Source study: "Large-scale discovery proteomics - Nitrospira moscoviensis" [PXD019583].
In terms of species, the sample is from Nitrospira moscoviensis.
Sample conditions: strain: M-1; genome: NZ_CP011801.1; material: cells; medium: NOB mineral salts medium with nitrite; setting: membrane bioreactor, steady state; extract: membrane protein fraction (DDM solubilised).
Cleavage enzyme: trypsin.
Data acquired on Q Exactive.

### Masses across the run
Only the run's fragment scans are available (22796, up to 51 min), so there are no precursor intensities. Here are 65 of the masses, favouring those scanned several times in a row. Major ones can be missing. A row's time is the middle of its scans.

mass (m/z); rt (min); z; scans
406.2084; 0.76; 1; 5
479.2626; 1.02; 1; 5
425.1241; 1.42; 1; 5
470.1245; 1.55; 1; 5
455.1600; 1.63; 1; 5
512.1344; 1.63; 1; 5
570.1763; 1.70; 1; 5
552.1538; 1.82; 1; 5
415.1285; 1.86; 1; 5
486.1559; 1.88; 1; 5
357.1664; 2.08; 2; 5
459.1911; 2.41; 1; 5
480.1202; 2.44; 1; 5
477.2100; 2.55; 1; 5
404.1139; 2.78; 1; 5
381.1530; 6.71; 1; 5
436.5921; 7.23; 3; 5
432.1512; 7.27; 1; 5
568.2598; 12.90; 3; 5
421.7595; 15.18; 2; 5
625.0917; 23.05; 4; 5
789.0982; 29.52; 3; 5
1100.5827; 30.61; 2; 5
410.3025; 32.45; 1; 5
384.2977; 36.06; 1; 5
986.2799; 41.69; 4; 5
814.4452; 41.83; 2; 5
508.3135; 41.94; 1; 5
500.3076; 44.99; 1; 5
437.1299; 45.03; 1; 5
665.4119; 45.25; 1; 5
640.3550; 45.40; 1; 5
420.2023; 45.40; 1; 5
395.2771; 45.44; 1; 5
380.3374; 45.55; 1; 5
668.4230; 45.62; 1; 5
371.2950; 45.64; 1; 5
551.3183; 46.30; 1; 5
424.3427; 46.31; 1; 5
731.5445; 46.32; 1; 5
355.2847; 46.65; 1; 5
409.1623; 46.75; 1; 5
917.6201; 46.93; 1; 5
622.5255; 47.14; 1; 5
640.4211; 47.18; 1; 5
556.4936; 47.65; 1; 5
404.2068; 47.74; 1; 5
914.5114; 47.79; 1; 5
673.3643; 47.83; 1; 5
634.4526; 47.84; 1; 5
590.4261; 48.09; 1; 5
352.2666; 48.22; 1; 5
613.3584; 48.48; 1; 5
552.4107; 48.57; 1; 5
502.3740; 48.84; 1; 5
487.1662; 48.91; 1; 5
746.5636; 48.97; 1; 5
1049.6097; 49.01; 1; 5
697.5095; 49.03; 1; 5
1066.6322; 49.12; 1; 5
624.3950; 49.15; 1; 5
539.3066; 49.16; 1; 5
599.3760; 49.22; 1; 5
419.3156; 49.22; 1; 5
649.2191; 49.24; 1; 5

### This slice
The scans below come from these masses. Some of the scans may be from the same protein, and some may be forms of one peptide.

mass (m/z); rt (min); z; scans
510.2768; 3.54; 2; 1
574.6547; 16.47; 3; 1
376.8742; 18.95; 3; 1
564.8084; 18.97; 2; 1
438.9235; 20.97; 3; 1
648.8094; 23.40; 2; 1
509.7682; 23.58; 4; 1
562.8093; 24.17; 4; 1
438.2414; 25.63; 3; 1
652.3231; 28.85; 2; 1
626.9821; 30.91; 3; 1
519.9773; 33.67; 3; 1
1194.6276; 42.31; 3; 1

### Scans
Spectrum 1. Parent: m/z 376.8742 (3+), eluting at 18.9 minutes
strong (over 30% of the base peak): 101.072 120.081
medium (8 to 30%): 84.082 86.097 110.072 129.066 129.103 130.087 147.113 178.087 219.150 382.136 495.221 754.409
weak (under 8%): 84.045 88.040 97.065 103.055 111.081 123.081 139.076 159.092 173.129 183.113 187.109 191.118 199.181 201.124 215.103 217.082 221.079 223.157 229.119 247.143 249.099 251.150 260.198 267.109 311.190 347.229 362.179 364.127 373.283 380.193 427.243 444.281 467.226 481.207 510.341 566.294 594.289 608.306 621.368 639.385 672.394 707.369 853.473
Best match: GAFVDEHLLK, 99%
Source protein: Small ribosomal subunit protein uS19 (rpsS, A0A0K2G9L0)
Fragment assignments:
120.081 → imm. F
101.072 → a2
86.097 → imm. L/I
219.150 → internal FV-CO
129.103 → y1-H2O
382.136 → internal DEH
129.066 → b2
84.082 → imm. K-NH3
147.113 → y1
495.221 → internal DEHL
754.409 → y6
130.087 → y1-NH3
110.072 → imm. H
260.198 → y2
251.150 → internal HL
267.109 → internal EH
510.341 → y4
380.193 → internal EHL
373.283 → y3
364.127 → internal DEH-H2O
639.385 → y5
249.099 → internal EH-H2O
247.143 → internal FV
223.157 → internal HL-CO
481.207 → internal VDEH
187.109 → internal VD-CO
853.473 → y7
427.243 → y7(2+)
311.190 → y5-H2O(2+)
215.103 → internal VD
84.045 → imm. E-H2O
621.368 → y5-H2O
88.040 → imm. D

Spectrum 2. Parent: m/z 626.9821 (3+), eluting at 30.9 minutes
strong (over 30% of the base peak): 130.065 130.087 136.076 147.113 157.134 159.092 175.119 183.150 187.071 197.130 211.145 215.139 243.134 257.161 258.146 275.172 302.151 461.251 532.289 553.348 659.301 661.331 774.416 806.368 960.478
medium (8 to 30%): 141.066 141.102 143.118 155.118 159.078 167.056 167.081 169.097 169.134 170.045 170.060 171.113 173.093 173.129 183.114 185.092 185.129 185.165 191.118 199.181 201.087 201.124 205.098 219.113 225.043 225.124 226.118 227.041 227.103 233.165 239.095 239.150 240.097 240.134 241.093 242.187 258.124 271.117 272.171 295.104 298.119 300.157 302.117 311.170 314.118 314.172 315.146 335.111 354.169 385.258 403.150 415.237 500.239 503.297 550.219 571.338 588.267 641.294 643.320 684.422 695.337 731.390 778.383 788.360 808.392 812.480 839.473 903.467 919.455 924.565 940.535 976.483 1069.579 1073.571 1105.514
Best match: KQSDEAFLGEIEAWQK, 99%
Source protein: Uncharacterized protein (NITMOv2_0502, A0A0K2G7L3)
Fragment assignments:
806.368 → b7
659.301 → b6
661.331 → y5
159.092 → imm. W
960.478 → y8
532.289 → y4
774.416 → y6
258.146 → y2-NH3
461.251 → y3
257.161 → b2
275.172 → y2
147.113 → y1
130.087 → y1-NH3
240.134 → b2-NH3
300.157 → internal LGE
314.172 → internal IEA
788.360 → b7-H2O
403.150 → internal SDEA
588.267 → b5
641.294 → b6-H2O
239.150 → b2-H2O
1105.514 → b10
903.467 → y7
976.483 → b9
919.455 → b8
1073.571 → y9
643.320 → y5-H2O

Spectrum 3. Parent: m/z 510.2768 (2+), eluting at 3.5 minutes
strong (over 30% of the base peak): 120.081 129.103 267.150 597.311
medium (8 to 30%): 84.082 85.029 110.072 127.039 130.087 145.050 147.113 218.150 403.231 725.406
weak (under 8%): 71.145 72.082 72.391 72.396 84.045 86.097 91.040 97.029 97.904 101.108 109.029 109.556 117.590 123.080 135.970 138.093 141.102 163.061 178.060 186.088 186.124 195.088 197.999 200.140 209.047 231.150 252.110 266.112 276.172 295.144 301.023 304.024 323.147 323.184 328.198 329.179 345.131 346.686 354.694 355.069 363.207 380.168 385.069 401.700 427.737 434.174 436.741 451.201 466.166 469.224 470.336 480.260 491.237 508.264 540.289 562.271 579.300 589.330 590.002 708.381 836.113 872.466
Best match: FFKGHGQAK, 99%
Source protein: Small ribosomal subunit protein uS19 (rpsS, A0A0K2G9L0)
Fragment assignments:
120.081 → imm. F
129.103 → y1-H2O
267.150 → a2
597.311 → y6
84.082 → imm. K-NH3
725.406 → y7
147.113 → y1
403.231 → y4
218.150 → y2
110.072 → imm. H
130.087 → y1-NH3
540.289 → y5
363.207 → y7(2+)
436.741 → y8(2+)
195.088 → internal GH
276.172 → internal FK
380.168 → internal GHGQ
200.140 → y2-H2O
354.694 → y7-NH3(2+)
295.144 → b2
186.088 → internal GQ
708.381 → y7-NH3
101.108 → imm. K
84.045 → imm. Q-NH3
872.466 → y8
323.184 → internal KGH
328.198 → y3-H2O
323.147 → internal HGQ
252.110 → internal GHG
401.700 → b7(2+)
186.124 → internal KG
480.260 → b4
329.179 → y3-NH3

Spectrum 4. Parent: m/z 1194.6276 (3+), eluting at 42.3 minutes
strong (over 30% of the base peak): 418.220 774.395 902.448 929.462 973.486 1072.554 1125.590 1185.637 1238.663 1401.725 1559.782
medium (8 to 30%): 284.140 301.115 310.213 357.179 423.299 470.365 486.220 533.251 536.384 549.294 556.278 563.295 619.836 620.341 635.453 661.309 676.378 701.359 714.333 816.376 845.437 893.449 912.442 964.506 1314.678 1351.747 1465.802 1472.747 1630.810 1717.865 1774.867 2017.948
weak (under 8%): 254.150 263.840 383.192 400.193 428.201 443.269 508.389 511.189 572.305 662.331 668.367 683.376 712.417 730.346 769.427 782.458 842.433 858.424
Best match: SKDQLEDLPVIILVNEGSASASEIVAGALQDWGR picked at isotope +1, 98%
Source protein: Carboxy-terminal-processing protease (ctpA, A0A0K2GG72)
Fragment assignments:
973.486 → y9
902.448 → y8
418.220 → y3
1072.554 → y10
1238.663 → b11
1401.725 → y13
1559.782 → y15
929.462 → b8
1185.637 → y11
774.395 → y6
1125.590 → b10
310.213 → internal LPV
1351.747 → b12
423.299 → internal LPVI
1472.747 → y14
845.437 → y7
533.251 → y4
1314.678 → y12
1774.867 → y18
661.309 → y5
816.376 → b7
1630.810 → y16
357.179 → internal DQL
301.115 → internal NEG
2017.948 → y20
620.341 → b11(2+) isotope
536.384 → internal PVIIL
912.442 → b8-NH3
619.836 → b11(2+)
635.453 → internal PVIILV
1717.865 → y17
676.378 → b12(2+)
486.220 → internal DQLE
701.359 → b6
563.295 → b10(2+)
572.305 → b5
782.458 → b14(2+)

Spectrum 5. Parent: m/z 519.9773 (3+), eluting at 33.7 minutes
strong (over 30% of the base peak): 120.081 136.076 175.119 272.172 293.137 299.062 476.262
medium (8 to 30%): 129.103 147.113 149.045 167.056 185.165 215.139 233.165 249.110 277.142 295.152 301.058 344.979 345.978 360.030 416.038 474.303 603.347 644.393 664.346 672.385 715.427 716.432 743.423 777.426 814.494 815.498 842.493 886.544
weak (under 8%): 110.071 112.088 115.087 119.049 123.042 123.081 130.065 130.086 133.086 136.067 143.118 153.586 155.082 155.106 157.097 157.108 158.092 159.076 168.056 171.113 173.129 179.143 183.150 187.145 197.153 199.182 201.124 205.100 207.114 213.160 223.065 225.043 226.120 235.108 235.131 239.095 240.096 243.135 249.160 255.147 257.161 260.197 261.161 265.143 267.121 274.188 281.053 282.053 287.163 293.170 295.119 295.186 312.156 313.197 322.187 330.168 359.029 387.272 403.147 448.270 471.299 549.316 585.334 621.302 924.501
Best match: RGVYPVAVLESLVR, 99%
Source protein: Uncharacterized protein (NITMOv2_0502, A0A0K2G7L3)
Fragment assignments:
476.262 → b4
136.076 → imm. Y
175.119 → y1
743.423 → b7
603.347 → y5
716.432 → y6
474.303 → y4
672.385 → b6
715.427 → a7
842.493 → b8
815.498 → y7
644.393 → a6
886.544 → y8
814.494 → a8
257.161 → y2-NH3
158.092 → y1-NH3
312.156 → internal LES-H2O
293.170 → y5-H2O(2+)
448.270 → a4
313.197 → b3
287.163 → b5(2+)
157.108 → y1-H2O
274.188 → y2
295.186 → b3-H2O
112.088 → imm. R-NH3
330.168 → internal LES
585.334 → y5-H2O
387.272 → y3

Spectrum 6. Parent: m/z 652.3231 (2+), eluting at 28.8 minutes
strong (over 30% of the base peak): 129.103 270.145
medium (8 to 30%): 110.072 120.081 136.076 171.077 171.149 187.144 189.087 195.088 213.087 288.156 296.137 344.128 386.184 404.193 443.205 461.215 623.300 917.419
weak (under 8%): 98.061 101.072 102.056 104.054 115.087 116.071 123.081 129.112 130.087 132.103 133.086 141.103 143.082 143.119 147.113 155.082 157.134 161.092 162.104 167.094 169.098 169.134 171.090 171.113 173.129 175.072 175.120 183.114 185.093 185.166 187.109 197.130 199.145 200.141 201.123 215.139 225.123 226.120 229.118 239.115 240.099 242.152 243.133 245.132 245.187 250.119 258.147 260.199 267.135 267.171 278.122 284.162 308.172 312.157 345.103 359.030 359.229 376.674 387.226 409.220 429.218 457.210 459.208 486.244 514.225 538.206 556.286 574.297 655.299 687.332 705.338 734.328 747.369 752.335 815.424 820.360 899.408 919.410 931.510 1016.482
Best match: STVVPDMIGHTF, 99%
Source protein: Small ribosomal subunit protein uS19 (rpsS, A0A0K2G9L0)
Fragment assignments:
270.145 → b3-H2O
288.156 → b3
171.077 → b2-H2O
110.072 → imm. H
189.087 → b2
917.419 → y8
195.088 → internal GH
443.205 → y4-H2O
213.087 → internal PD
461.215 → y4
386.184 → y3-H2O
344.128 → internal PDM
120.081 → imm. F
404.193 → y3
171.149 → internal VV-CO
296.137 → internal GHT
899.408 → y8-H2O
201.123 → internal TV
239.115 → internal HT
161.092 → a2
173.129 → internal TV-CO
687.332 → y6-H2O
705.338 → y6
169.134 → internal VP-CO
574.297 → y5
267.135 → y2
143.119 → internal IG-CO
820.360 → y7
197.130 → internal VP
171.113 → internal IG
185.093 → internal PD-CO
387.226 → b4
359.229 → a4
556.286 → y5-H2O
199.145 → internal VV
308.172 → internal IGH
457.210 → internal PDMI
1016.482 → y9
409.220 → internal IGHT
312.157 → internal VPD
459.208 → y8(2+)
167.094 → internal GH-CO
104.054 → imm. M
183.114 → internal TV-H2O
245.132 → internal MI

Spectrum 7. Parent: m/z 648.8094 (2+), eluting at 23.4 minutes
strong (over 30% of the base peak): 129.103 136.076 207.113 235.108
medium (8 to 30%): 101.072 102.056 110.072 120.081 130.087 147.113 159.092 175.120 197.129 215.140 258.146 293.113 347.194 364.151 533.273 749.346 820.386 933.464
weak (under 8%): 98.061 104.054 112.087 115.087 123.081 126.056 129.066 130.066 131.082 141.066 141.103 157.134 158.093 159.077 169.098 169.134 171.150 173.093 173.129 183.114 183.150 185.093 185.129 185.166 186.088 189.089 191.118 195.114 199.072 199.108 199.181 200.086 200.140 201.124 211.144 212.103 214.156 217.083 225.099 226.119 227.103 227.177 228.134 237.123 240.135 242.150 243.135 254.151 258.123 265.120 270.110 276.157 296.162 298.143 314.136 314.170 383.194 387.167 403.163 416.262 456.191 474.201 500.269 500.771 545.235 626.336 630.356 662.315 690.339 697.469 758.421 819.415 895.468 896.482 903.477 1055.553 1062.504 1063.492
Best match: AYEIASEWAEK, 99%
Source protein: Pyruvate:ferredoxin oxidoreductase gamma subunit (porC, A0A0K2G9G6)
Fragment assignments:
207.113 → a2
136.076 → imm. Y
235.108 → b2
129.103 → y1-H2O
820.386 → y7
364.151 → b3
147.113 → y1
533.273 → y4
159.092 → imm. W
749.346 → y6
347.194 → y3
215.140 → internal EI-CO
102.056 → imm. E
933.464 → y8
130.087 → y1-NH3
293.113 → internal YE
258.146 → y2-H2O
1062.504 → y9
276.157 → y2
474.201 → internal ASEW
265.120 → internal YE-CO
217.083 → internal SE
243.135 → internal EI
159.077 → internal AS
662.315 → y5
387.167 → internal EWA
258.123 → internal WA
403.163 → internal SEW
185.129 → internal IA
157.134 → internal IA-CO
199.072 → internal SE-H2O
141.066 → internal AS-H2O
314.170 → internal EIA
296.162 → internal EIA-H2O
189.089 → internal SE-CO
131.082 → internal AS-CO

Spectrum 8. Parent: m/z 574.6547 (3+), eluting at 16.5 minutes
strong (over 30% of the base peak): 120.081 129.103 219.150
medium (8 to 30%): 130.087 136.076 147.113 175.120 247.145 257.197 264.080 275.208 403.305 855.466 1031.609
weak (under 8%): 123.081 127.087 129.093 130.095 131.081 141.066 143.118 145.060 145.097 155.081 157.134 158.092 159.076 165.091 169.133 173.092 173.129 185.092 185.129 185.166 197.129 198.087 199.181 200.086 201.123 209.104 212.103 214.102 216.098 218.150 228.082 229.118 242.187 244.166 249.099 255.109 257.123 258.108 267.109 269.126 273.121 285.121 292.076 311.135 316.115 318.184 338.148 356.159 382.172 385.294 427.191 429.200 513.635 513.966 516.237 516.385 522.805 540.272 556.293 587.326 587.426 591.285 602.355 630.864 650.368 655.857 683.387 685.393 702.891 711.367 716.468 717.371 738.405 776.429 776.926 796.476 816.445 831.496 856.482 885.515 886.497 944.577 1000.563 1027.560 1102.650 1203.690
Best match: FVASGGTASLDEAIKKK, 99%
Source protein: Pyruvate:ferredoxin oxidoreductase gamma subunit (porC, A0A0K2G9G6)
Fragment assignments:
120.081 → imm. F
219.150 → a2
129.103 → y1-H2O
247.145 → b2
147.113 → y1
1031.609 → y9
130.087 → y1-NH3
403.305 → y3
275.208 → y2
257.197 → y2-H2O
145.097 → internal TA-CO
173.092 → internal TA
159.076 → internal AS
316.115 → internal DEA
738.405 → y15(2+)
1102.650 → y10
831.496 → y7
201.123 → internal SL
155.081 → internal TA-H2O
198.087 → internal ASG-H2O
242.187 → internal IK
702.891 → y14(2+)
944.577 → y8
587.426 → y5
185.129 → internal AI
216.098 → internal ASG
131.081 → internal AS-CO
716.468 → y6
173.129 → internal SL-CO
157.134 → internal AI-CO
229.118 → internal LD
273.121 → internal ASGG
602.355 → y11(2+)
516.385 → y4
318.184 → b3
429.200 → internal LDEA
145.060 → internal SG
141.066 → internal AS-H2O
650.368 → y13-H2O(2+)
630.864 → y12(2+)
385.294 → y3-H2O
1203.690 → y11

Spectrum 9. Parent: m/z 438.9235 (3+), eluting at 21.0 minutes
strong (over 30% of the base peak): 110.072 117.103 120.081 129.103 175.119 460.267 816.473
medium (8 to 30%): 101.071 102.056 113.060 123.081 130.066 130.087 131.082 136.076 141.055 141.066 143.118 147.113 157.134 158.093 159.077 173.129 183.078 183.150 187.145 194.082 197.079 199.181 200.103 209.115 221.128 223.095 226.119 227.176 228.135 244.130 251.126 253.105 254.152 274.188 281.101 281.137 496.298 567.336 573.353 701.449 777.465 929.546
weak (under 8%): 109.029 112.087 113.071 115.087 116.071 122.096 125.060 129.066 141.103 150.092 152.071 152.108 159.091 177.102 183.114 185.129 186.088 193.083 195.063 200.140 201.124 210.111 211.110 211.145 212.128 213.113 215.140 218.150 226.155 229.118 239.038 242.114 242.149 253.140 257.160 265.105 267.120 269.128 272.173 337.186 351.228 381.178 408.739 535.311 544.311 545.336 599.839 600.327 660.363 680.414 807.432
Best match: VQGTIDKLWVR, 99%
Source protein: RND-type efflux transporter, membrane-fusion protein (NITMOv2_3977, A0A0K2GHE9)
Fragment assignments:
175.119 → y1
816.473 → y6
460.267 → y3
573.353 → y4
701.449 → y5
101.071 → imm. Q
228.135 → b2
274.188 → y2
158.093 → y1-NH3
929.546 → y7
211.110 → b2-NH3
112.087 → imm. R-NH3
257.160 → a3
159.091 → imm. W
599.839 → y10-NH3(2+)
200.140 → a2
351.228 → y5(2+)
544.311 → y9(2+)
408.739 → y6(2+)
535.311 → y9-H2O(2+)

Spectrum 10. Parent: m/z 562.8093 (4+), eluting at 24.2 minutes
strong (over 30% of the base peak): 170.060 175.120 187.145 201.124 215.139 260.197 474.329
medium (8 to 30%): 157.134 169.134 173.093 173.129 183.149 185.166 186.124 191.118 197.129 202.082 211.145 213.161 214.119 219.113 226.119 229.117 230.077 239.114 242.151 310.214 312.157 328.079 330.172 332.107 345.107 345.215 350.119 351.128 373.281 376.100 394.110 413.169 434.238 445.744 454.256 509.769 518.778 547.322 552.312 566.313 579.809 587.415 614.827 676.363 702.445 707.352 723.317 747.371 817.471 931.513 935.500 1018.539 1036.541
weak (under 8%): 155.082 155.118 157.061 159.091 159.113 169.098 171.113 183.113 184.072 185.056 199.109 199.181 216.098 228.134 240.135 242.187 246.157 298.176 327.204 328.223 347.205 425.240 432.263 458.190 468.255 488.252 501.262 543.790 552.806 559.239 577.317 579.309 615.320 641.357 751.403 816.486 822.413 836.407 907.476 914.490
Best match: not identified

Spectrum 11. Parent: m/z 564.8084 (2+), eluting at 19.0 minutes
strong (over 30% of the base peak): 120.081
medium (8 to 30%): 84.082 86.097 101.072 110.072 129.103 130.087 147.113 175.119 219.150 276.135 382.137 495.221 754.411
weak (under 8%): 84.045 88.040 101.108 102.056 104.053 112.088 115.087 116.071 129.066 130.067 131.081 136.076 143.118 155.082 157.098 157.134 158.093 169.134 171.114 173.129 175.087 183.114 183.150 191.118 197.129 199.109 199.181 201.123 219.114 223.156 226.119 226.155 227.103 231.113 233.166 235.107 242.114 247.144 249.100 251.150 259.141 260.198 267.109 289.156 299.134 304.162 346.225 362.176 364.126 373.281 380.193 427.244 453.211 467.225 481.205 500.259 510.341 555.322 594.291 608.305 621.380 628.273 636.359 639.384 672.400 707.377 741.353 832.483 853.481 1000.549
Same neutral mass as scan 1, in a different charge state and at about the same time. Shared peaks include scan 1's y1, y2, y3, y4, y5, y6, y7 and y7(2+).
Best match: GAFVDEHLLK, 99%
Source protein: Small ribosomal subunit protein uS19 (rpsS, A0A0K2G9L0)
Fragment assignments:
120.081 → imm. F
86.097 → imm. L/I
129.103 → y1-H2O
84.082 → imm. K-NH3
219.150 → internal FV-CO
101.072 → a2
754.411 → y6
147.113 → y1
276.135 → b3
495.221 → internal DEHL
382.137 → internal DEH
110.072 → imm. H
130.087 → y1-NH3
129.066 → b2
853.481 → y7
260.198 → y2
639.384 → y5
510.341 → y4
251.150 → internal HL
380.193 → internal EHL
481.205 → internal VDEH
267.109 → internal EH
84.045 → imm. E-H2O
373.281 → y3
247.144 → internal FV
191.118 → internal AF-CO
102.056 → imm. E
1000.549 → y8
621.380 → y5-H2O
249.100 → internal EH-H2O
219.114 → internal AF
427.244 → y7(2+)
88.040 → imm. D
364.126 → internal DEH-H2O
223.156 → internal HL-CO
101.108 → imm. K

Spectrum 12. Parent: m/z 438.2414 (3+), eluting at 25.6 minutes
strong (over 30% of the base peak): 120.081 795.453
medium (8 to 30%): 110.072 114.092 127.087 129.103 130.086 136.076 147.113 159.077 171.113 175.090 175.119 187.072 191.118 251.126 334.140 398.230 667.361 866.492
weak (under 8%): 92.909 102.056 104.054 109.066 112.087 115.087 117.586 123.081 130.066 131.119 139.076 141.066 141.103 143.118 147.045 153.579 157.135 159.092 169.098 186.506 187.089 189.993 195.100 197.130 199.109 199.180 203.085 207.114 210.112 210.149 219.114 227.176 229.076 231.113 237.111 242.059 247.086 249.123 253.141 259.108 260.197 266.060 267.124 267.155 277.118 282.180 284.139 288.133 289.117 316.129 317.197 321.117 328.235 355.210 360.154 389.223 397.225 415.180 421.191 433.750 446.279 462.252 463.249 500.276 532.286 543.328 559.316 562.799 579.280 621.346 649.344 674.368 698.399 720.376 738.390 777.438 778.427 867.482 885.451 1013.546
Best match: LGEFAPTRFFK, 99%
Source protein: Small ribosomal subunit protein uS19 (rpsS, A0A0K2G9L0)
Fragment assignments:
120.081 → imm. F
795.453 → y6
129.103 → y1-H2O
147.113 → y1
334.140 → internal GEF
398.230 → y6(2+)
130.086 → y1-NH3
171.113 → b2
866.492 → y7
143.118 → a2
102.056 → imm. E
778.427 → y6-NH3
355.210 → internal PTR
433.750 → y7(2+)
112.087 → imm. R-NH3
698.399 → y5
777.438 → y6-H2O
316.129 → internal GEF-H2O
649.344 → internal PTRFF
389.223 → y6-H2O(2+)
562.799 → y9-H2O(2+)

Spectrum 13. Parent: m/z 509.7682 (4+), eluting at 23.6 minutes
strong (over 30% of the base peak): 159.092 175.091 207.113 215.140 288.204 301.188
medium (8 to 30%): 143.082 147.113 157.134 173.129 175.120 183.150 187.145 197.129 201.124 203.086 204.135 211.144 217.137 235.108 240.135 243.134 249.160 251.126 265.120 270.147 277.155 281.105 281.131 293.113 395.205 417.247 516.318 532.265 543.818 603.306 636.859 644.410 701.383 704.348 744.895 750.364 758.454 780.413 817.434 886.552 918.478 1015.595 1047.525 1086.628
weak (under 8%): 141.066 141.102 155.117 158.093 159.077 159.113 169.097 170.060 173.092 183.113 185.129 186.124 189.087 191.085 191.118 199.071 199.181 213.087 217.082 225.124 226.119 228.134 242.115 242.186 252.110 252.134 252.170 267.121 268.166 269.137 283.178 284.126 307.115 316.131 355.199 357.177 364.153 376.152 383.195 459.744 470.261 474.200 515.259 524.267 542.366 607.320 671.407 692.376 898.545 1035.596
Compared with scan 7, the neutral mass is about 739.44 Da heavier. Shared peaks include scan 7's b2 and b3. Shifted by that mass: scan 7's y1 to 886.552 (y7 here), y2 to 1015.595 (y8 here), y3 to 1086.628 (y9 here).
Best match: AYEIASEWAEKNKVELR, 99%
Source protein: Pyruvate:ferredoxin oxidoreductase gamma subunit (porC, A0A0K2G9G6)
Fragment assignments:
207.113 → a2
288.204 → y2
159.092 → imm. W
175.120 → y1
235.108 → b2
636.859 → y10(2+)
417.247 → y3
758.454 → y6
780.413 → y13(2+)
516.318 → y4
744.895 → y12(2+)
886.552 → y7
543.818 → y9(2+)
1015.595 → y8
1086.628 → y9
644.410 → y5
701.383 → y11(2+)
158.093 → y1-NH3
364.153 → b3
474.200 → internal ASEW
692.376 → y11-H2O(2+)

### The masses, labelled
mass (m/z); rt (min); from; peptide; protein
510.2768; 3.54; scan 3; FFKGHGQAK; rpsS
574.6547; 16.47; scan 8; FVASGGTASLDEAIKKK; porC
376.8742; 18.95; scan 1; GAFVDEHLLK; rpsS
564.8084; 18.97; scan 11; GAFVDEHLLK; rpsS
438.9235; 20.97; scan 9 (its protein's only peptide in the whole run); VQGTIDKLWVR; RND-type efflux transporter, membrane-fusion protein (A0A0K2GHE9) (rests on one peptide)
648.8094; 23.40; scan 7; AYEIASEWAEK; porC
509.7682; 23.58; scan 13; AYEIASEWAEKNKVELR; porC
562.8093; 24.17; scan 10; unlabelled; -
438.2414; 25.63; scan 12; LGEFAPTRFFK; rpsS
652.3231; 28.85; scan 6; STVVPDMIGHTF; rpsS
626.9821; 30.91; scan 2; KQSDEAFLGEIEAWQK; Uncharacterized protein (A0A0K2G7L3)
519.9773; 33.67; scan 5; RGVYPVAVLESLVR; Uncharacterized protein (A0A0K2G7L3)
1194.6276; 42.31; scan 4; SKDQLEDLPVIILVNEGSASASEIVAGALQDWGR picked at isotope +1; ctpA

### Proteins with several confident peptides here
- Scans 1, 3, 6, 11 and 12: 4 peptides of Small ribosomal subunit protein uS19 (rpsS, A0A0K2G9L0). These scans cover residues 8-17, 38-49 and 71-87 of its 95 residues.
- Scans 2 and 5: 2 peptides of Uncharacterized protein (NITMOv2_0502, A0A0K2G7L3). These scans cover residues 30-43 and 70-85 of its 89 residues.
- Scans 7, 8 and 13: 3 peptides of Pyruvate:ferredoxin oxidoreductase gamma subunit (porC, A0A0K2G9G6). These scans cover residues 177-193 and 211-227 of its 235 residues.